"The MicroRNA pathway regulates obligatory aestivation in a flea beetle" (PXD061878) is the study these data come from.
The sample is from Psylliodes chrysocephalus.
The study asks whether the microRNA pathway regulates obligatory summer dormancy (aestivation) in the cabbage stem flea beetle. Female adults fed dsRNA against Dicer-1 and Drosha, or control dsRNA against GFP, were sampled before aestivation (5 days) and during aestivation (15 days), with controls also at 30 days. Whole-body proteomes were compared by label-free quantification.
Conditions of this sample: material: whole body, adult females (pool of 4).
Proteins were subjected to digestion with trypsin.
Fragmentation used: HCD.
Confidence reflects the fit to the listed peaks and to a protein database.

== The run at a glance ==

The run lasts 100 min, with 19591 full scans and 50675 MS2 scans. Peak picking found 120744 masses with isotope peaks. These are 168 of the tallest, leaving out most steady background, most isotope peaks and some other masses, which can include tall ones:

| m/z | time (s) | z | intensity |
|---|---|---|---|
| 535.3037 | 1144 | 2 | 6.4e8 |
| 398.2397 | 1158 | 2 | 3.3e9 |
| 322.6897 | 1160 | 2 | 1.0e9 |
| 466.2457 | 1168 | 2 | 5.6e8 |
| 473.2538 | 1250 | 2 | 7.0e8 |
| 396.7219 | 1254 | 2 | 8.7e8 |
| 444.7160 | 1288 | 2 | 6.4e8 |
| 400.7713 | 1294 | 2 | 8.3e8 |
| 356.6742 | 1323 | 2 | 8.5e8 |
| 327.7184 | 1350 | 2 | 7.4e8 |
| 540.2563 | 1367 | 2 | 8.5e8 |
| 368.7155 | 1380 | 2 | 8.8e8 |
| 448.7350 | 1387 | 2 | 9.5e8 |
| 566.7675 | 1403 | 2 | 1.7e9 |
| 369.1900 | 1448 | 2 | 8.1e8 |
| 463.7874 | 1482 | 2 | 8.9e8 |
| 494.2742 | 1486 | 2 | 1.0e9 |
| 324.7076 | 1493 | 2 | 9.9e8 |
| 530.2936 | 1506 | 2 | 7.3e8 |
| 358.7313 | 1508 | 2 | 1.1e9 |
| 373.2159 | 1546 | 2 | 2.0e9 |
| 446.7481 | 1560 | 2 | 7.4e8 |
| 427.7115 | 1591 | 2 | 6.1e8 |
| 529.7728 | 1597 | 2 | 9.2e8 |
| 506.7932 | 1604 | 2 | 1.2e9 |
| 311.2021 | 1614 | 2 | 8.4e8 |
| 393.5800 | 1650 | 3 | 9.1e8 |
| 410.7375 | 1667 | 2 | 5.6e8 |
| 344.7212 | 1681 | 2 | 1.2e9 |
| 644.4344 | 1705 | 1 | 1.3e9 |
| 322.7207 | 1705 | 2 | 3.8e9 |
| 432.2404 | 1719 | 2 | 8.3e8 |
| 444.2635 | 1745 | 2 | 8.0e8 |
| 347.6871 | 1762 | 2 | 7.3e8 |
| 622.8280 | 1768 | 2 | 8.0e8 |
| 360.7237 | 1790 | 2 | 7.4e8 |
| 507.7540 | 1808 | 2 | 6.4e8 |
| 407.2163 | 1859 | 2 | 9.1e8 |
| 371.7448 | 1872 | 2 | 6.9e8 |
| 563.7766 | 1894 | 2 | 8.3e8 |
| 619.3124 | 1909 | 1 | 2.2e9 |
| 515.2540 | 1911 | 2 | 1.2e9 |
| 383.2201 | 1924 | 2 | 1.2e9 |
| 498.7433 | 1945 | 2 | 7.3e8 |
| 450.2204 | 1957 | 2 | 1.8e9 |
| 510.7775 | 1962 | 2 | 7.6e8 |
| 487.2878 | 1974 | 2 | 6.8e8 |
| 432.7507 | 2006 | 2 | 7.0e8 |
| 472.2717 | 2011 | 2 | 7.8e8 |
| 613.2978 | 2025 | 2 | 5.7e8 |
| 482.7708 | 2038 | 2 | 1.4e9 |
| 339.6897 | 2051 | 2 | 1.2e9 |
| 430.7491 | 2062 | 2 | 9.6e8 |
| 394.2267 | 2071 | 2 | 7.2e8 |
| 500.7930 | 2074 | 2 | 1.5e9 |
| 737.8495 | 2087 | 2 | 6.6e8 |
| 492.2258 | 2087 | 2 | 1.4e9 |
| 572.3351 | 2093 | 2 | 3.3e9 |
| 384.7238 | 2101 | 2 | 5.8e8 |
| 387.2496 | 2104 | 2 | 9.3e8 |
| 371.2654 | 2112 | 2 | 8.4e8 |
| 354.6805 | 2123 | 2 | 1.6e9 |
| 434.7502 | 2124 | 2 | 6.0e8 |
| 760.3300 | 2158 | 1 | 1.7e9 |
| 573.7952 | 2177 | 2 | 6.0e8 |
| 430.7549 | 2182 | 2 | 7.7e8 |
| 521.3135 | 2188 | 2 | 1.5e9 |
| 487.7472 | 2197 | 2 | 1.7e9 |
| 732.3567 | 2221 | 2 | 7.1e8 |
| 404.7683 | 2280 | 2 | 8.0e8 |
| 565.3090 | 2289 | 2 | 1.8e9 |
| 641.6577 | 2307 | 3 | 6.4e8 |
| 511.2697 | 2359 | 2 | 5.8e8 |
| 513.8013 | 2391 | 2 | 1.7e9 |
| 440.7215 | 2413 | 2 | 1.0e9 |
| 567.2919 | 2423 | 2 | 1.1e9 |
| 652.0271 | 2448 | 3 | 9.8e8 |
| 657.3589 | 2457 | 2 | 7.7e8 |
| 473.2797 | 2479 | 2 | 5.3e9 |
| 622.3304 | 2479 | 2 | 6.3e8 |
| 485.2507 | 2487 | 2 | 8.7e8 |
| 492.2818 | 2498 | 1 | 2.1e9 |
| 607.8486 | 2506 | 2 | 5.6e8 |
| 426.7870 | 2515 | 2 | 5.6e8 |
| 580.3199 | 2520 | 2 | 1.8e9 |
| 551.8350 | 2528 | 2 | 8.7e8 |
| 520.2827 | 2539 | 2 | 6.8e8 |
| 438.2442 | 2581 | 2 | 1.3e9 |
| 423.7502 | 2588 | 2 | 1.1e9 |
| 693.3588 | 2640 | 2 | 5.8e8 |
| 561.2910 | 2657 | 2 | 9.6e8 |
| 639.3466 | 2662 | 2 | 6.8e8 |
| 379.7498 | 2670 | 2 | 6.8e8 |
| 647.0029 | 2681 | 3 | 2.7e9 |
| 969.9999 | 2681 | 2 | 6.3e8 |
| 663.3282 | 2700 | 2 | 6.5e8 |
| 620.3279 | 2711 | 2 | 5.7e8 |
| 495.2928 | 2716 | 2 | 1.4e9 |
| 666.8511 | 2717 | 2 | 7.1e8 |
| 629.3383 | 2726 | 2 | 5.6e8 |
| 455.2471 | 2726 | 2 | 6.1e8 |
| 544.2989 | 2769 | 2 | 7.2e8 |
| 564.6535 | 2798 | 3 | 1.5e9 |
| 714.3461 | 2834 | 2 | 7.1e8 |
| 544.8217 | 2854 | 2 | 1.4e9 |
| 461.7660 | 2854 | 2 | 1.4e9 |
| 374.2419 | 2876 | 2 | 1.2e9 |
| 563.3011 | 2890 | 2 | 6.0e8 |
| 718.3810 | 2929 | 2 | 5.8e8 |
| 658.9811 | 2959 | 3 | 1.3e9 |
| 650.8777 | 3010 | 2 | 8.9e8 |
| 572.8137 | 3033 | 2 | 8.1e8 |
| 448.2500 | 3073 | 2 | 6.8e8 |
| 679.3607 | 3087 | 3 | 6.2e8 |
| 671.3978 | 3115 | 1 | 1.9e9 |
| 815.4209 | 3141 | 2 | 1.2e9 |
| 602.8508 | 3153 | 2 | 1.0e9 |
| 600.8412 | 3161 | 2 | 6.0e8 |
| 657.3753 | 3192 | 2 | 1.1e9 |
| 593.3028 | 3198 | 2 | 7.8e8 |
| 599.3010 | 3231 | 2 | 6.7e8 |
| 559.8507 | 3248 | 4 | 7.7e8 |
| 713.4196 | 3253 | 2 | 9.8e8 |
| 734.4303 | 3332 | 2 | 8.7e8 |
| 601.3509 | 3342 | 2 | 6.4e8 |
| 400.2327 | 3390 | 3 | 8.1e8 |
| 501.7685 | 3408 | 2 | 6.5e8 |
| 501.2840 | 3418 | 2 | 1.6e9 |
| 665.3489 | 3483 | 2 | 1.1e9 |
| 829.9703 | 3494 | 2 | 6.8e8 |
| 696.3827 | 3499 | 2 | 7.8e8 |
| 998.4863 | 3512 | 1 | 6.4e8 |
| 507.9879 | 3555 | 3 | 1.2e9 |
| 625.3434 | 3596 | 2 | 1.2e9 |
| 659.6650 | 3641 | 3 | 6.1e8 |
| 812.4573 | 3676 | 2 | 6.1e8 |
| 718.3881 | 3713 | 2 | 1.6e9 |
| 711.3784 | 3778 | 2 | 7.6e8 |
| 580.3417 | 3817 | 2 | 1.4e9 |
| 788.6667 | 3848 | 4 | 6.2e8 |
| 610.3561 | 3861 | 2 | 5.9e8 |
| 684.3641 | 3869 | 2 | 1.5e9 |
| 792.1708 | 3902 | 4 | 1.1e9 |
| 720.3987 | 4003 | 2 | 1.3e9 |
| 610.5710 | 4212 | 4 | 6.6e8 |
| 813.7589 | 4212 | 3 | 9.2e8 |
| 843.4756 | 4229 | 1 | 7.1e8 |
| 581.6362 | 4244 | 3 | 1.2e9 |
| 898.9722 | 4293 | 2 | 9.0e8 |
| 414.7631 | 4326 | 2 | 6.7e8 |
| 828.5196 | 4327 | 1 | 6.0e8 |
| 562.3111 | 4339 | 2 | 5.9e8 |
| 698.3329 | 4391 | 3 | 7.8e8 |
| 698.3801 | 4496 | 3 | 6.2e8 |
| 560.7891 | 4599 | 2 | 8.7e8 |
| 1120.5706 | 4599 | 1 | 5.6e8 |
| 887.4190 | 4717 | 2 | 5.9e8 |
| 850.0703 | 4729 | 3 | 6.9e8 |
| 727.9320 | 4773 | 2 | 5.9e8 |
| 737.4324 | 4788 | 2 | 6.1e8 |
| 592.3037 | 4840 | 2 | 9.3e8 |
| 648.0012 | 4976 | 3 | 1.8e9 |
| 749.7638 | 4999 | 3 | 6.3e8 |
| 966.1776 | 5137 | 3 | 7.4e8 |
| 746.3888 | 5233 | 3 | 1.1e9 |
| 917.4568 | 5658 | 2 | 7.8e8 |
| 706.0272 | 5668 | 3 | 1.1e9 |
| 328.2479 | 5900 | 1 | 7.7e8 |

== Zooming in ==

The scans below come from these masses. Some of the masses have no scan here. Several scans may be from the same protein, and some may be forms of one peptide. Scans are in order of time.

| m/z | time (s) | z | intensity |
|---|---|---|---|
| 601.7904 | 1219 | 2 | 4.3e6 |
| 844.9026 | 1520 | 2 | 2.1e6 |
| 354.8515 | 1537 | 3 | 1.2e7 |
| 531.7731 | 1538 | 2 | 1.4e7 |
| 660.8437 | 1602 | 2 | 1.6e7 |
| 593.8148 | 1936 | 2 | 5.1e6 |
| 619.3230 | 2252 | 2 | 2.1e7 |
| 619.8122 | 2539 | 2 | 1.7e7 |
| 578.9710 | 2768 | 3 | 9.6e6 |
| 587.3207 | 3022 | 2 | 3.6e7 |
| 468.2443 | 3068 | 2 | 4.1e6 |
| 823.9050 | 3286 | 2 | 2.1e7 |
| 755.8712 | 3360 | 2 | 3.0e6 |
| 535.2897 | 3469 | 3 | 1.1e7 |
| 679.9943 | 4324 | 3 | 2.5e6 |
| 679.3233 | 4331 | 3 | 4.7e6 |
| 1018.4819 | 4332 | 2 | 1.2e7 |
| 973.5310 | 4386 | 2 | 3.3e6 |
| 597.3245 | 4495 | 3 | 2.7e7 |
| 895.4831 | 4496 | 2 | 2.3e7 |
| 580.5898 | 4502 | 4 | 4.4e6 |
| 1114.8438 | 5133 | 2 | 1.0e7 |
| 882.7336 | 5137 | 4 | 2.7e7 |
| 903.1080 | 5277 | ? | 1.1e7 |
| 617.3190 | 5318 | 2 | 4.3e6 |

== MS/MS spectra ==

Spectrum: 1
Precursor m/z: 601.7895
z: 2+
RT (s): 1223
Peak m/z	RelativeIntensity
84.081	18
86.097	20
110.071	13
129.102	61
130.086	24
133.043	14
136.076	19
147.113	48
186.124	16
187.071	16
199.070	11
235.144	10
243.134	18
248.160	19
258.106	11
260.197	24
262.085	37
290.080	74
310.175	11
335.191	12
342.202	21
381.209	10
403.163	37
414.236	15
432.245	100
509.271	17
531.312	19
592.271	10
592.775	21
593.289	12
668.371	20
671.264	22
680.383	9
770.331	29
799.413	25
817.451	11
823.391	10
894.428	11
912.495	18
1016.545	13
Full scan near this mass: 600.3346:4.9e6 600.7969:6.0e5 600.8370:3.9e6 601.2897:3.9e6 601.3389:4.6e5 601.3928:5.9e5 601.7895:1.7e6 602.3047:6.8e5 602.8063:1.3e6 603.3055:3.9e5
Explained peaks:
147.113	y1 +K
248.160	y2 +T
335.191	y3 +S
432.245	y4 +P
531.312	y5 +V
668.371	y6 +H
799.413	y7 +M
912.495	y8 +I
290.080	b2 +C(cam)E
403.163	b3 +I
671.264	b5 +MH
770.331	b6 +V
129.102	y1-H2O
130.086	y1-NH3
414.236	y4-H2O
133.043	a1
262.085	a2
592.775	precursor-NH3²⁺
243.134	int(EI)
84.081	K-NH3 immonium
86.097	L/I immonium
110.071	H immonium
Candidates, best first:
1. C(cam)EIMHVPSTK isolated at M+1 (confidence 99%)
Source protein: K Homology domain-containing protein (PSYICH_LOCUS1067, A0A9P0G6X1)

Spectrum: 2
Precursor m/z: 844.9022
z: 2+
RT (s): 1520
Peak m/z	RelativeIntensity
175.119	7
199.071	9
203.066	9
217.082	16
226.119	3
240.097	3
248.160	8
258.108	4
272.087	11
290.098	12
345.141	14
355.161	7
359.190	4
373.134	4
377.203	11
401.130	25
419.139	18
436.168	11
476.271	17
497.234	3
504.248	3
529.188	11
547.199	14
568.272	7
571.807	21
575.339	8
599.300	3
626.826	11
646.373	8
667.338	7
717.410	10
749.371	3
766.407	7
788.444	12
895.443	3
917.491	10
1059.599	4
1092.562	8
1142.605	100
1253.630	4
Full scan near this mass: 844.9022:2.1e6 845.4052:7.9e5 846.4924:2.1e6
Explained peaks:
248.160	y2 +TK
377.203	y3 +E
476.271	y4 +V
575.339	y5 +V
646.373	y6 +A
717.410	y7 +A
788.444	y8 +A
917.491	y9 +E
1142.605	y11 +PQ
571.807	y11²⁺
203.066	b2 +SD
290.098	b3 +S
419.139	b4 +E
547.199	b5 +Q
359.190	y3-H2O
1253.630	y12-NH3
626.826	y12-H2O²⁺
272.087	b3-H2O
401.130	b4-H2O
529.188	b5-H2O
199.071	int(SE-H2O)
217.082	int(SE)
226.119	int(QP)
240.097	int(EQ-H2O)
258.108	int(EQ)
345.141	int(SEQ)
355.161	int(EQP)
497.234	int(PQEAA)
568.272	int(PQEAAA)
Candidates, best first:
1. SDSEQPQEAAAVVETK (confidence 99%)
Source protein: Maternal protein exuperantia (PSYICH_LOCUS9184, A0A9P0GGP8)

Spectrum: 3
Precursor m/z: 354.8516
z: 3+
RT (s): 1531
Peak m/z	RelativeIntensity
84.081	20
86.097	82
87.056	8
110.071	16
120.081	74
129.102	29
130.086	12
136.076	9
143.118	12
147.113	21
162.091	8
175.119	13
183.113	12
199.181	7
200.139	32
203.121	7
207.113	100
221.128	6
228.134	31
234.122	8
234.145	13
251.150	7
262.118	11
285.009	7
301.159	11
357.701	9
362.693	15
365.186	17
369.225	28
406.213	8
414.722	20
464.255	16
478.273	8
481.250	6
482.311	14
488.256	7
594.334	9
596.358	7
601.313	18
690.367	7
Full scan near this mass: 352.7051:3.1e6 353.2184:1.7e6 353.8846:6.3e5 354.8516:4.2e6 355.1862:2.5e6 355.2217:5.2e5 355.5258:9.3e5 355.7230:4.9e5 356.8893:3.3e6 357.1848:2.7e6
Explained peaks:
147.113	y1 +K
234.145	y2 +S
365.186	y3 +M
464.255	y4 +V
601.313	y5 +H
301.159	y5²⁺
357.701	y6²⁺ +L
414.722	y7²⁺ +N
488.256	y8²⁺ +F
129.102	y1-H2O
130.086	y1-NH3
406.213	y7-NH3²⁺
207.113	a2
200.139	int(NL-CO)
228.134	int(NL)
234.122	int(FN-CO)
251.150	int(LH)
262.118	int(FN)
84.081	K-NH3 immonium
86.097	L/I immonium
87.056	N immonium
110.071	H immonium
120.081	F immonium
Candidates, best first:
1. SFNLHVMSK (confidence 99%)
Source protein: Maternal protein exuperantia (PSYICH_LOCUS9184, A0A9P0GGP8)

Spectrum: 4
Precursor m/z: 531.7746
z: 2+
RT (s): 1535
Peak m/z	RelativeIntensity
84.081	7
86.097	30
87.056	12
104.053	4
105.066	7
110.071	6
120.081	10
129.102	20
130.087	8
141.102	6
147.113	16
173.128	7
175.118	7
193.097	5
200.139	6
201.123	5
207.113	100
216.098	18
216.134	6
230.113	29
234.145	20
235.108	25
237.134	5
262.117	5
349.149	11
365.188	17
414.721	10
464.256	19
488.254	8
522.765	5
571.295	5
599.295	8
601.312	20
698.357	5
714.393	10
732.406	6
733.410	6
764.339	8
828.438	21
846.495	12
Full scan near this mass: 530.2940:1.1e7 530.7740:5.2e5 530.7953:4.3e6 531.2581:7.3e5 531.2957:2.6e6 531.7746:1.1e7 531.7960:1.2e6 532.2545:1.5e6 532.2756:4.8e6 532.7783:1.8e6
The same neutral mass as scan 3, at another charge and at about the same time. Shared peaks include that scan's y1, y2, y3, y4, y5, y7²⁺ and y8²⁺.
Explained peaks:
147.113	y1 +K
234.145	y2 +S
365.188	y3 +M
464.256	y4 +V
601.312	y5 +H
714.393	y6 +L
828.438	y7 +N
414.721	y7²⁺
488.254	y8²⁺ +F
235.108	b2 +SF
349.149	b3 +N
599.295	b5 +LH
698.357	b6 +V
129.102	y1-H2O
130.087	y1-NH3
216.134	y2-H2O
207.113	a2
571.295	a5
522.765	precursor-H2O²⁺
237.134	int(HV)
262.117	int(FN)
84.081	K-NH3 immonium
86.097	L/I immonium
87.056	N immonium
104.053	M immonium
110.071	H immonium
120.081	F immonium
Candidates, best first:
1. SFNLHVMSK (confidence 99%)
Source protein: Maternal protein exuperantia (PSYICH_LOCUS9184, A0A9P0GGP8)

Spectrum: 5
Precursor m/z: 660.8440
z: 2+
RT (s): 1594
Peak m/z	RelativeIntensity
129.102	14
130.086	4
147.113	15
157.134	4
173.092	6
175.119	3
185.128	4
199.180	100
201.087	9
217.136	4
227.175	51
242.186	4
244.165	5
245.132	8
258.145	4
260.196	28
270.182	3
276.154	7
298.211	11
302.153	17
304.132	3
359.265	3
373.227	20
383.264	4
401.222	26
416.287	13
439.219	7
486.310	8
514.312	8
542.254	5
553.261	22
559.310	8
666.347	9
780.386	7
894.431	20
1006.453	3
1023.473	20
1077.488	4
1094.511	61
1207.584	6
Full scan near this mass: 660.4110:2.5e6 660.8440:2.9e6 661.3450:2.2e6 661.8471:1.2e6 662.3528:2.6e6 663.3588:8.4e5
Explained peaks:
147.113	y1 +K
276.154	y2 +E
439.219	y3 +Y
553.261	y4 +N
666.347	y5 +I
780.386	y6 +N
894.431	y7 +N
1023.473	y8 +E
1094.511	y9 +A
1207.584	y10 +L
227.175	b2 +LL
298.211	b3 +A
129.102	y1-H2O
130.086	y1-NH3
258.145	y2-H2O
1006.453	y8-NH3
1077.488	y9-NH3
199.180	a2
157.134	int(LA-CO)
173.092	int(AE-CO)
185.128	int(LA)
201.087	int(AE)
Candidates, best first:
1. LLAENNINYEK (confidence 99%)
Source protein: Maternal protein exuperantia (PSYICH_LOCUS9184, A0A9P0GGP8)

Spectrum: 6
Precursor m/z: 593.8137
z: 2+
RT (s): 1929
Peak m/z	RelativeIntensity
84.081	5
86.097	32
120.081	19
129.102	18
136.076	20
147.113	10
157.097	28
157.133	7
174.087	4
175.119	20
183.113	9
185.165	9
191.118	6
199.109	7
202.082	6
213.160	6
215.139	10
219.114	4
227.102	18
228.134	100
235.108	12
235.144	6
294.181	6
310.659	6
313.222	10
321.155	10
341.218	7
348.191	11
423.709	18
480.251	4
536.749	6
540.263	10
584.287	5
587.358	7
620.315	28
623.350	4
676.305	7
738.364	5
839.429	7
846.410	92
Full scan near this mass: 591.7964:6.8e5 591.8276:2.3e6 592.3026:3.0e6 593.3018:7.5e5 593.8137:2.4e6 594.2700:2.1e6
Explained peaks:
175.119	y1 +R
620.315	y5
310.659	y5²⁺
846.410	y7 +PE
423.709	y7²⁺
480.251	y8²⁺ +L
157.097	b2 +GV
228.134	b3 +A
341.218	b4 +L
129.102	a2
313.222	a4
199.109	int(PE-CO)
227.102	int(PE)
86.097	L/I immonium
136.076	Y immonium
Candidates, best first:
1. GVALPEPYGQR (confidence 99%)
Source protein: lysozyme (PSYICH_LOCUS8972, A0A9P0CRT5)

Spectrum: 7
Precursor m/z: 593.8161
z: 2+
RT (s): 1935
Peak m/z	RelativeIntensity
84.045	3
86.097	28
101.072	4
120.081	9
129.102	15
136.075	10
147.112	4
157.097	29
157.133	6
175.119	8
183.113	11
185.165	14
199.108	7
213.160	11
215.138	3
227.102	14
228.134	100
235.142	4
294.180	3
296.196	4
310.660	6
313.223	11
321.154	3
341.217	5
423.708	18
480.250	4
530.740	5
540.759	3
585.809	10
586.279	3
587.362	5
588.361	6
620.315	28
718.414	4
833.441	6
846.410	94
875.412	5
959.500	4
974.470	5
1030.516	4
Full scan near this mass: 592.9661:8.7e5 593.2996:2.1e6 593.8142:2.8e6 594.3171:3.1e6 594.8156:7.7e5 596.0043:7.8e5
Same precursor as scan 6 and at about the same time. Shared peaks include scan 6's b3, b4, y1, y5, y5²⁺, y7, y7²⁺ and y8²⁺.
Explained peaks:
175.119	y1 +R
620.315	y5
310.660	y5²⁺
846.410	y7 +PE
423.708	y7²⁺
959.500	y8 +L
480.250	y8²⁺
157.097	b2 +GV
228.134	b3 +A
341.217	b4 +L
129.102	a2
313.223	a4
199.108	int(PE-CO)
227.102	int(PE)
84.045	E-H2O immonium
86.097	L/I immonium
101.072	Q immonium
136.075	Y immonium
Candidates, best first:
1. GVALPEPYGQR (confidence 98%)
Source protein: lysozyme (PSYICH_LOCUS8972, A0A9P0CRT5)

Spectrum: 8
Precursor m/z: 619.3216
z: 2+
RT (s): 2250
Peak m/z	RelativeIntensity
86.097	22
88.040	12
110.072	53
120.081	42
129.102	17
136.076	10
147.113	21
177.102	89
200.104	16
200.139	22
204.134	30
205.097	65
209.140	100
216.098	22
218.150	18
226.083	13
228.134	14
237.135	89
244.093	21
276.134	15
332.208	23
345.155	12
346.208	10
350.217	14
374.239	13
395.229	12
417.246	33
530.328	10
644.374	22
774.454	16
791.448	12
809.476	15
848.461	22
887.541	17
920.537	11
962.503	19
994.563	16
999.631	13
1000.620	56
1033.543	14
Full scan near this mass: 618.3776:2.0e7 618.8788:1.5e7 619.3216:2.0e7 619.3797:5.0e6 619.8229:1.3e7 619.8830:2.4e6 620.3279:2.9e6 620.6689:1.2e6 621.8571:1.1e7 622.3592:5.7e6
Explained peaks:
147.113	y1 +K
218.150	y2 +A
346.208	y3 +Q
417.246	y4 +A
530.328	y5 +I
644.374	y6 +N
791.448	y7 +F
848.461	y8 +G
962.503	y9 +N
1033.543	y10 +A
205.097	b2 +GF
276.134	b3 +A
129.102	y1-H2O
200.139	y2-H2O
177.102	a2
86.097	L/I immonium
120.081	F immonium
Candidates, best first:
1. GFANGFNIAQAK (confidence 99%)
Source protein: Maternal protein exuperantia (PSYICH_LOCUS9184, A0A9P0GGP8)

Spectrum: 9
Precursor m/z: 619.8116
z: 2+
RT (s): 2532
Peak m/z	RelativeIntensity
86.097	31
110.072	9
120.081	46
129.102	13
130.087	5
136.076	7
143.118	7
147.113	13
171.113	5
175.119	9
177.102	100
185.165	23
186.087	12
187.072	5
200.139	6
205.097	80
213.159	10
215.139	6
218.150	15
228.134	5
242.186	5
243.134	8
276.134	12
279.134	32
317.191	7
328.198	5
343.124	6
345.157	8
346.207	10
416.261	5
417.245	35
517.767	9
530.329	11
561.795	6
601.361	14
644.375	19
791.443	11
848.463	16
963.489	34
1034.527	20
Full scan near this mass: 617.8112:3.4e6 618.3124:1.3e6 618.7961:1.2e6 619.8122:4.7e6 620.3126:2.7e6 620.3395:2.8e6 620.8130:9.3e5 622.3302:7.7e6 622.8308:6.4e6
Compared with scan 8, the neutral mass is about 0.98 Da heavier. Recurring here: that scan's y1, y2, y3, y4, y5, y6, y7 and y8. Moved by the same mass: scan 8's y9 to 963.489, y10 to 1034.527.
Explained peaks:
147.113	y1 +K
218.150	y2 +A
346.207	y3 +Q
417.245	y4 +A
530.329	y5 +I
644.375	y6 +N
791.443	y7 +F
848.463	y8 +G
963.489	y9 +N(deam)
1034.527	y10 +A
517.767	y10²⁺
205.097	b2 +GF
276.134	b3 +A
129.102	y1-H2O
130.087	y1-NH3
200.139	y2-H2O
328.198	y3-H2O
177.102	a2
187.072	int(AN(deam))
228.134	int(NI)
86.097	L/I immonium
120.081	F immonium
Candidates, best first:
1. GFAN(deam)GFNIAQAK (confidence 99%)
Source protein: Maternal protein exuperantia (PSYICH_LOCUS9184, A0A9P0GGP8)

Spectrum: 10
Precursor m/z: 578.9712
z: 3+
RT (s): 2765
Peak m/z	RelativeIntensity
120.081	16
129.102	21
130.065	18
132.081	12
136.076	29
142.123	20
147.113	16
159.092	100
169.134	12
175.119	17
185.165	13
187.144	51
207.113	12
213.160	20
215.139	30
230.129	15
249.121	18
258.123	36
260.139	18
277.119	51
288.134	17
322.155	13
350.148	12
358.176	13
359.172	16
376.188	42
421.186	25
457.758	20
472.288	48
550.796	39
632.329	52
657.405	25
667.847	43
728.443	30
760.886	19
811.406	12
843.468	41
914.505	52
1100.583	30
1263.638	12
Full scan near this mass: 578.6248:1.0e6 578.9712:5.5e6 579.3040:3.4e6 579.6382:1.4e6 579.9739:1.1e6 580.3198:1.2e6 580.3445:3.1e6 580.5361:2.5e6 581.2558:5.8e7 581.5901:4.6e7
Explained peaks:
175.119	y1 +R
472.288	y4 +PTV
657.405	y6 +GK
728.443	y7 +A
843.468	y8 +D
914.505	y9 +A
457.758	y9²⁺
1100.583	y10 +W
550.796	y10²⁺
632.329	y11²⁺ +Y
667.847	y12²⁺ +A
760.886	y13²⁺ +W
811.406	y14²⁺ +T
215.139	b2 +IT
187.144	a2
230.129	int(WA-CO)
258.123	int(WA)
260.139	int(TW-CO)
288.134	int(TW)
322.155	int(YW-CO)
350.148	int(YW)
359.172	int(TWA)
421.186	int(WAY)
136.076	Y immonium
159.092	W immonium
Candidates, best first:
1. ITWAYWADAGKPTVR (confidence 99%)
Source protein: lysozyme (PSYICH_LOCUS8972, A0A9P0CRT5)

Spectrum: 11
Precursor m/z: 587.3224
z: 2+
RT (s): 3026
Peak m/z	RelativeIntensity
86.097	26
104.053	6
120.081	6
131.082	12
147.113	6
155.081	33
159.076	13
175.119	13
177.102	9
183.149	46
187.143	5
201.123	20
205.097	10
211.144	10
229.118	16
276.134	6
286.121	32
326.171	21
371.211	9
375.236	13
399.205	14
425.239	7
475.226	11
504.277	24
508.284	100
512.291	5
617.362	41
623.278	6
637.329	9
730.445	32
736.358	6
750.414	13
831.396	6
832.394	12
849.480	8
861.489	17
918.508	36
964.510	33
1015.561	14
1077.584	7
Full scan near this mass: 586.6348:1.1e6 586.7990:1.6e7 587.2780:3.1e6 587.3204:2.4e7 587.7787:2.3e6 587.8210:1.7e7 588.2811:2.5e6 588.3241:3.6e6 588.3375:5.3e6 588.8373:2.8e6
Explained peaks:
175.119	y1 +R
375.236	y3 +SL
504.277	y4 +E
617.362	y5 +L
730.445	y6 +L
861.489	y7 +M
918.508	y8 +G
1015.561	y9 +P
508.284	y9²⁺
159.076	b2 +AS
131.082	a2
155.081	int(PG)
201.123	int(SL)
286.121	int(PGM)
399.205	int(PGML)
512.291	int(PGMLL)
86.097	L/I immonium
104.053	M immonium
Candidates, best first:
1. ASPGMLLESLR (confidence 90%)
Source protein: Maternal protein exuperantia (PSYICH_LOCUS9184, A0A9P0GGP8)

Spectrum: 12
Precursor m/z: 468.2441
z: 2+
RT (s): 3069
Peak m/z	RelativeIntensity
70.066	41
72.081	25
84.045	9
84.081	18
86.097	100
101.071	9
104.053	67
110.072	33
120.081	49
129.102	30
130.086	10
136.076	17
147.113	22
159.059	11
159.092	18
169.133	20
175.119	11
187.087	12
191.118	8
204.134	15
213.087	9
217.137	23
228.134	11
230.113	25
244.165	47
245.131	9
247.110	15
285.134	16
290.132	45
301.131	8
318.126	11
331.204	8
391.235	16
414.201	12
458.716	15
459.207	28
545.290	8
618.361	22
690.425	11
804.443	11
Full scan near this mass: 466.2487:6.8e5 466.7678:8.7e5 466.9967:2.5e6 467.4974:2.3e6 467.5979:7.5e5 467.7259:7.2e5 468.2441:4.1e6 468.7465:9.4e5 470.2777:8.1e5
Explained peaks:
147.113	y1 +K
244.165	y2 +P
391.235	y3 +F
618.361	y5 +NI
804.443	y6 +W
318.126	b2 +MW
129.102	y1-H2O
130.086	y1-NH3
290.132	a2
228.134	int(NI)
301.131	int(WN)
70.066	P immonium
84.081	K-NH3 immonium
86.097	L/I immonium
104.053	M immonium
120.081	F immonium
159.092	W immonium
Candidates, best first:
1. MWNIFPK (confidence 99%)
Source protein: ABC1 atypical kinase-like domain-containing protein (PSYICH_LOCUS13315, A0A9P0D2R0)

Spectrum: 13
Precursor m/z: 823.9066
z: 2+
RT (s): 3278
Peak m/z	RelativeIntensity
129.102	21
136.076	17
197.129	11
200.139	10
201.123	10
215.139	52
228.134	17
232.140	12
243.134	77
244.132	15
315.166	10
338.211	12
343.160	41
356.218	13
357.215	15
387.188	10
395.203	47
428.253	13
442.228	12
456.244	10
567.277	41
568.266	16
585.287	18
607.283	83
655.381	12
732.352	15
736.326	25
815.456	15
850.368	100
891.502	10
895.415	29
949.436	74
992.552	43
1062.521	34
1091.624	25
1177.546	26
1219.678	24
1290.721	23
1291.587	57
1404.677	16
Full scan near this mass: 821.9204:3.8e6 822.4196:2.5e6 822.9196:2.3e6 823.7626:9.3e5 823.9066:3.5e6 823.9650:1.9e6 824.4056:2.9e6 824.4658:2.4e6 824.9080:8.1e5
Explained peaks:
395.203	y3 +GRY
607.283	y5 +PD
736.326	y6 +E
850.368	y7 +N
949.436	y8 +V
1062.521	y9 +L
1177.546	y10 +D
1291.587	y11 +N
1404.677	y12 +I
243.134	b2 +EL
356.218	b3 +I
585.287	b5 +ND
338.211	b3-H2O
567.277	b5-H2O
568.266	b5-NH3
215.139	a2
200.139	int(IN-CO)
228.134	int(IN)
343.160	int(IND)
442.228	int(NDLV)
456.244	int(LIND)
136.076	Y immonium
Candidates, best first:
1. ELINDLVNEPDGRY (confidence 99%)
Source protein: K Homology domain-containing protein (PSYICH_LOCUS1067, A0A9P0G6X1)
Likely also present: KDIAQVTNTLFALGR, 2+, precursor 823.97. Ions: y2 232.140, b3 357.215, b4 428.253, b6 655.381, y8 891.502, y9 992.552, y10 1091.624, y11 1219.678, y12 1290.721

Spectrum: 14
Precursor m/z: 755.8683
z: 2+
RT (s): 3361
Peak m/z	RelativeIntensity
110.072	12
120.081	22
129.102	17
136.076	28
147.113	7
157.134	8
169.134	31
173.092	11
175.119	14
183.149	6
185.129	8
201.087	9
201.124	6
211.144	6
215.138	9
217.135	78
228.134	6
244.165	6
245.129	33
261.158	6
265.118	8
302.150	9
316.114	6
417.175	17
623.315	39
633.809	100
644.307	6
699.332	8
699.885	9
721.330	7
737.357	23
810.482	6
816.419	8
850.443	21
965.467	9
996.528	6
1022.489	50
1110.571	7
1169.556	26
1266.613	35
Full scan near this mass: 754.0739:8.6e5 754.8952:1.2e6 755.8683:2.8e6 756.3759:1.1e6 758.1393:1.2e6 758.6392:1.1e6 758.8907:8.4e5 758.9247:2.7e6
Explained peaks:
175.119	y1 +R
623.315	y5
737.357	y6 +N
850.443	y7 +L
965.467	y8 +D
1022.489	y9 +G
1169.556	y10 +F
1266.613	y11 +P
633.809	y11²⁺
699.332	y12²⁺ +M
245.129	b2 +IM
217.135	a2
228.134	int(LN)
265.118	int(TY)
302.150	int(PFG)
417.175	int(PFGD)
644.307	int(PFGDLN)
120.081	F immonium
136.076	Y immonium
Candidates, best first:
1. IMPFGDLNPTYSR (confidence 99%)
Source protein: Maternal protein exuperantia (PSYICH_LOCUS9184, A0A9P0GGP8)

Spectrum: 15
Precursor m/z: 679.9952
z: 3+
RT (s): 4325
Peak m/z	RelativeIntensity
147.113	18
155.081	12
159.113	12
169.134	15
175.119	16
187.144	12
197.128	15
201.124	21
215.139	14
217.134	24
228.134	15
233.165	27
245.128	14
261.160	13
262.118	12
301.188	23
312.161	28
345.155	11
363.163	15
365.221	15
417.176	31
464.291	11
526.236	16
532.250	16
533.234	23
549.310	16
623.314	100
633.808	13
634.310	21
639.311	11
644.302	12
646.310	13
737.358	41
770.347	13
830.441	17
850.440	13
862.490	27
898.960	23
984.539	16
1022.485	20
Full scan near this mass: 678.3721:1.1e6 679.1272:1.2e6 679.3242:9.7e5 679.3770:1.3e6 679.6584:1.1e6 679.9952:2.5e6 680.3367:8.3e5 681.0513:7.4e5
Explained peaks:
175.119	y1 +R
623.314	y5
312.161	y5²⁺
737.358	y6 +N
850.440	y7 +L
1022.485	y9 +GD
633.808	y11²⁺ +PF
363.163	b3 +FSQ
526.236	b4 +Y
639.311	b5 +I
770.347	b6 +M
245.128	y2-NH3
345.155	b3-H2O
417.176	int(PFGD)
644.302	int(PFGDLN)
634.310	y11²⁺ iso1
Candidates, best first:
1. FSQYIMPFGDLNPTYSR isolated at M+2 (confidence 99%)
Source protein: Maternal protein exuperantia (PSYICH_LOCUS9184, A0A9P0GGP8)

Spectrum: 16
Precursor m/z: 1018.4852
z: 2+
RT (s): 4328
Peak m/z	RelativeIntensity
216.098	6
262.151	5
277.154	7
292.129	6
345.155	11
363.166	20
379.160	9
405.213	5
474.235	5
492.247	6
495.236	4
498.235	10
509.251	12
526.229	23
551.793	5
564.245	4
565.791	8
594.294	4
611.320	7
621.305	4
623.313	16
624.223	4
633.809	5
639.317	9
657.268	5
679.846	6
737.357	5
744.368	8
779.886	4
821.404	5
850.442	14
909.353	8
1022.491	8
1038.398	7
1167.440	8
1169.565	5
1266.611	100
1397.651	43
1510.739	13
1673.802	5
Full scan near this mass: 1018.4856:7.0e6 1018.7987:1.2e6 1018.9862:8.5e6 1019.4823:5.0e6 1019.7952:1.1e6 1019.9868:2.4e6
Compared with scan 14, this peptide measures about 525.23 Da heavier. Recurring here: that scan's y5, y6, y7, y9, y10, y11 and y11²⁺.
Explained peaks:
262.151	y2 +SR
623.313	y5 +PTY
737.357	y6 +N
850.442	y7 +L
1022.491	y9 +GD
1169.565	y10 +F
1266.611	y11 +P
633.809	y11²⁺
1397.651	y12 +M
1510.739	y13 +I
1673.802	y14 +Y
363.166	b3 +FSQ
526.229	b4 +Y
639.317	b5 +I
474.235	y8-H2O²⁺
345.155	b3-H2O
621.305	b5-H2O
498.235	a4
611.320	a5
216.098	int(SQ)
277.154	int(YI)
292.129	int(QY)
379.160	int(SQY)
405.213	int(QYI)
492.247	int(SQYI)
Candidates, best first:
1. FSQYIMPFGDLNPTYSR (confidence 99%)
Source protein: Maternal protein exuperantia (PSYICH_LOCUS9184, A0A9P0GGP8)

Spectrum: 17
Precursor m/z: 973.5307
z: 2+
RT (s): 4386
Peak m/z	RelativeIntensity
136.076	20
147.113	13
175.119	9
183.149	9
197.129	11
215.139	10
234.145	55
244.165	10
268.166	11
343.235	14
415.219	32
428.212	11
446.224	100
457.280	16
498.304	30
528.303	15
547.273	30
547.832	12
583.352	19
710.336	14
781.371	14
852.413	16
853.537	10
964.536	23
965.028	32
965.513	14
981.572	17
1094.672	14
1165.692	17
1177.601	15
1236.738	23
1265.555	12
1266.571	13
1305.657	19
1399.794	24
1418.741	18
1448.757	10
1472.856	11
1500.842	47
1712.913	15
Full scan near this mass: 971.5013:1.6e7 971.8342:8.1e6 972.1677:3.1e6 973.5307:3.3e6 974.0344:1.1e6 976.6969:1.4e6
Explained peaks:
147.113	y1 +K
234.145	y2 +S
446.224	y4 +PD
547.273	y5 +T
710.336	y6 +Y
781.371	y7 +A
852.413	y8 +A
1448.757	y13
498.304	b4
981.572	b8
547.832	b9²⁺ +I
1165.692	b10 +A
583.352	b10²⁺
1236.738	b11 +A
1399.794	b12 +Y
1500.842	b13 +T
1712.913	b15 +PD
428.212	y4-H2O
1472.856	a13
964.536	precursor-H2O²⁺
965.028	precursor-NH3²⁺
136.076	Y immonium
Candidates, best first:
1. RLIDEIIQIAAYTPDSK (confidence 99%)
Source protein: Maternal protein exuperantia (PSYICH_LOCUS9184, A0A9P0GGP8)

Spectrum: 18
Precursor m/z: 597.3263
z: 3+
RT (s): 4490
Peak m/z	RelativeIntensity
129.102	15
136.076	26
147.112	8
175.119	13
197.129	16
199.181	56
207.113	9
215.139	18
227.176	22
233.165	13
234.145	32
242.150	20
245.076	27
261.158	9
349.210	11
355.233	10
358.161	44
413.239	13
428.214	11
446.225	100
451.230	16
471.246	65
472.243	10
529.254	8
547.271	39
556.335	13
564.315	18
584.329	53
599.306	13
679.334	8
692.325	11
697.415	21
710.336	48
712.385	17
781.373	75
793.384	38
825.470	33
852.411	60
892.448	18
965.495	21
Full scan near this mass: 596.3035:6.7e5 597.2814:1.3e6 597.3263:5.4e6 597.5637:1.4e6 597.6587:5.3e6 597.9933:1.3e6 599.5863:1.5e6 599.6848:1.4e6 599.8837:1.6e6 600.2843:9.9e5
Compared with scan 17, this peptide measures about 156.09 Da lighter. The peaks in common include that scan's y1, y2, y4, y5, y6, y7 and y8. Shifted by that mass: scan 17's b8 to 825.470 (b7 here).
Explained peaks:
147.112	y1 +K
234.145	y2 +S
446.225	y4 +PD
547.271	y5 +T
710.336	y6 +Y
781.373	y7 +A
852.411	y8 +A
965.495	y9 +I
227.176	b2 +LI
471.246	b4 +DE
584.329	b5 +I
697.415	b6 +I
825.470	b7 +Q
129.102	y1-H2O
428.214	y4-H2O
692.325	y6-H2O
199.181	a2
556.335	a5
242.150	int(IQ)
245.076	int(DE)
355.233	int(IIQ)
358.161	int(IDE)
136.076	Y immonium
Candidates, best first:
1. LIDEIIQIAAYTPDSK (confidence 99%)
Source protein: Maternal protein exuperantia (PSYICH_LOCUS9184, A0A9P0GGP8)

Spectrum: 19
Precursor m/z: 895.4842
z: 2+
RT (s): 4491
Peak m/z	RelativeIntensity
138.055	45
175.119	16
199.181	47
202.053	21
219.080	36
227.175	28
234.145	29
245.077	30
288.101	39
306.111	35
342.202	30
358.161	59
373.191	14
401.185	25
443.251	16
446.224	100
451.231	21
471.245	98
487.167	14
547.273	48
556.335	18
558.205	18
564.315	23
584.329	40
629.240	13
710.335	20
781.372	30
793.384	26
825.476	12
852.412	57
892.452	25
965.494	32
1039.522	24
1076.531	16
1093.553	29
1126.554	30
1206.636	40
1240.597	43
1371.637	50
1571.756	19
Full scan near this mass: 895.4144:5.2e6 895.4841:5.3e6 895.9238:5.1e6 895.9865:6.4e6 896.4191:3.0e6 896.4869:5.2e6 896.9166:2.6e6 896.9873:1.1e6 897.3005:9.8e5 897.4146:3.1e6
Same neutral mass as scan 18, at another charge and at about the same time. The peaks in common include that scan's b7, y2, y4, y5, y6, y7, y8 and y9.
Explained peaks:
234.145	y2 +SK
446.224	y4 +PD
547.273	y5 +T
710.335	y6 +Y
781.372	y7 +A
852.412	y8 +A
965.494	y9 +I
1093.553	y10 +Q
1206.636	y11 +I
227.175	b2 +LI
342.202	b3 +D
471.245	b4 +E
584.329	b5 +I
825.476	b7 +IQ
1076.531	y10-NH3
199.181	a2
443.251	a4
556.335	a5
245.077	int(DE)
358.161	int(IDE)
Candidates, best first:
1. LIDEIIQIAAYTPDSK (confidence 99%)
Source protein: Maternal protein exuperantia (PSYICH_LOCUS9184, A0A9P0GGP8)

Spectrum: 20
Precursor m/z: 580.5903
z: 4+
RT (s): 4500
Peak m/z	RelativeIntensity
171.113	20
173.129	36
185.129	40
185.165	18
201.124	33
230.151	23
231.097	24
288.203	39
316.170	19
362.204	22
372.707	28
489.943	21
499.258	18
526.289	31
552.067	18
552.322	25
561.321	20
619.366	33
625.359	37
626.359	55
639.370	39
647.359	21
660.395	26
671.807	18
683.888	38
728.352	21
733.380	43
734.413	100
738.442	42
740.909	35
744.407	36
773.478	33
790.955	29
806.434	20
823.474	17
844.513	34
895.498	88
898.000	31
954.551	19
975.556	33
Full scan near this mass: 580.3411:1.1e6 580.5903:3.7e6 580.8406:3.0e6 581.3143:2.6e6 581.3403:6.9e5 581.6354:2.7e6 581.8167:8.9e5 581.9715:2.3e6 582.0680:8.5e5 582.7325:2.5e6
Explained peaks:
362.204	y3 +SQK
499.258	y4 +H
895.498	y8
619.366	y11²⁺ +LTK
683.888	y12²⁺ +E
734.413	y13²⁺ +T
489.943	y13³⁺
790.955	y14²⁺ +L
898.000	y16²⁺ +DV
954.551	y17²⁺ +I
552.067	y20⁴⁺ +PTV
639.370	b6
738.442	b7 +V
526.289	int(PTVID)
625.359	int(PTVIDV)
552.322	y20⁴⁺ iso1
626.359	int(PTVIDV) iso1
Candidates, best first:
1. IPTVIDVLTELTKPSVLHSQK isolated at M+1 (confidence 99%)
Source protein: ABC1 atypical kinase-like domain-containing protein (PSYICH_LOCUS13315, A0A9P0D2R0)

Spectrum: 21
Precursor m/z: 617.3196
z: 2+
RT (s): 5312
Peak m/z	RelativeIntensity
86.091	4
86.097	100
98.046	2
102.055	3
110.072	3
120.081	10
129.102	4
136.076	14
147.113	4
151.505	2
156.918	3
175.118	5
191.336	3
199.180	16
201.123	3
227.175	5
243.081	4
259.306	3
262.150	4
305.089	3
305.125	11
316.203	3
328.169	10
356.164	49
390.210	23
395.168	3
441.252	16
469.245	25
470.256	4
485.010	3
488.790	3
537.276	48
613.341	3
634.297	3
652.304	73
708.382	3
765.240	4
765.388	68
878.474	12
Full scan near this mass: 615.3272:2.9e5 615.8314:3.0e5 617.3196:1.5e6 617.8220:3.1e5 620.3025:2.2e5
Explained peaks:
175.118	y1 +R
262.150	y2 +S
390.210	y4 +GA
537.276	y5 +F
652.304	y6 +D
765.388	y7 +L
878.474	y8 +L
243.081	b2 +(pyro)-QM
356.164	b3 +L
469.245	b4 +L
634.297	y6-H2O
328.169	a3
441.252	a4
199.180	int(LL-CO)
227.175	int(LL)
86.097	L/I immonium
120.081	F immonium
Candidates, best first:
1. (pyro)-QMLLLDFGASR (confidence 99%)
Source protein: ABC1 atypical kinase-like domain-containing protein (PSYICH_LOCUS13315, A0A9P0D2R0)

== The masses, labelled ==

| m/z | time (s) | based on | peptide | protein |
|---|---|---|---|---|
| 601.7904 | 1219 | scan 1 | C(cam)EIMHVPSTK isolated at M+1 | K Homology domain-containing protein (A0A9P0G6X1) |
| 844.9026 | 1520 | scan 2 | SDSEQPQEAAAVVETK | Maternal protein exuperantia (A0A9P0GGP8) |
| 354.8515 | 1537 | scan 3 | SFNLHVMSK | Maternal protein exuperantia (A0A9P0GGP8) |
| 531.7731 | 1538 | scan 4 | SFNLHVMSK | Maternal protein exuperantia (A0A9P0GGP8) |
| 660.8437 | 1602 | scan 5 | LLAENNINYEK | Maternal protein exuperantia (A0A9P0GGP8) |
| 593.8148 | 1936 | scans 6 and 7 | GVALPEPYGQR | lysozyme (A0A9P0CRT5) |
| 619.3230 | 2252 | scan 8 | GFANGFNIAQAK | Maternal protein exuperantia (A0A9P0GGP8) |
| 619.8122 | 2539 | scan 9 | GFAN(deam)GFNIAQAK | Maternal protein exuperantia (A0A9P0GGP8) |
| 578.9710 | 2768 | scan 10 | ITWAYWADAGKPTVR | lysozyme (A0A9P0CRT5) |
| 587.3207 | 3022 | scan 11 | ASPGMLLESLR | Maternal protein exuperantia (A0A9P0GGP8) |
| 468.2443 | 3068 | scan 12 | MWNIFPK | ABC1 atypical kinase-like domain-containing protein (A0A9P0D2R0) |
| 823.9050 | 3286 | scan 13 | ELINDLVNEPDGRY | K Homology domain-containing protein (A0A9P0G6X1) |
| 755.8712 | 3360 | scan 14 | IMPFGDLNPTYSR | Maternal protein exuperantia (A0A9P0GGP8) |
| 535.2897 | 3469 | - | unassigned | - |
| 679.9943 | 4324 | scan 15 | FSQYIMPFGDLNPTYSR isolated at M+2 | Maternal protein exuperantia (A0A9P0GGP8) |
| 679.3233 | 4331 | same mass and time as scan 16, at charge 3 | FSQYIMPFGDLNPTYSR | Maternal protein exuperantia (A0A9P0GGP8) |
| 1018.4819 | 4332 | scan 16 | FSQYIMPFGDLNPTYSR | Maternal protein exuperantia (A0A9P0GGP8) |
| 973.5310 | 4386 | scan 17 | RLIDEIIQIAAYTPDSK | Maternal protein exuperantia (A0A9P0GGP8) |
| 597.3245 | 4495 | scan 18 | LIDEIIQIAAYTPDSK | Maternal protein exuperantia (A0A9P0GGP8) |
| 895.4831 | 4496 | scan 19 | LIDEIIQIAAYTPDSK | Maternal protein exuperantia (A0A9P0GGP8) |
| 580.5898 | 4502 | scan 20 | IPTVIDVLTELTKPSVLHSQK isolated at M+1 | ABC1 atypical kinase-like domain-containing protein (A0A9P0D2R0) |
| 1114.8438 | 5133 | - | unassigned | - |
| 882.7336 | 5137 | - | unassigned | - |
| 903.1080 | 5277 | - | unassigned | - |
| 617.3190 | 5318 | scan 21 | (pyro)-QMLLLDFGASR | ABC1 atypical kinase-like domain-containing protein (A0A9P0D2R0) |

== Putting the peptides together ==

- Scans 1 and 13: 2 peptides of K Homology domain-containing protein (PSYICH_LOCUS1067, A0A9P0G6X1). These scans cover residues 45-54 and 104-117 of its 117 residues.
- Scans 2, 3, 4, 5, 8, 9, 11, 14, 15, 16, 17, 18 and 19: 9 peptides of Maternal protein exuperantia (PSYICH_LOCUS9184, A0A9P0GGP8). These scans cover residues 45-78, 139-149, 163-174, 181-189, 295-305 and 403-418 of its 435 residues.
- Scans 6, 7 and 10: 2 peptides of lysozyme (PSYICH_LOCUS8972, A0A9P0CRT5). These scans cover residues 59-73 and 132-142 of its 155 residues.
- Scans 12, 20 and 21: 3 peptides of ABC1 atypical kinase-like domain-containing protein (PSYICH_LOCUS13315, A0A9P0D2R0). These scans cover residues 90-110, 400-406 and 521-531 of its 665 residues.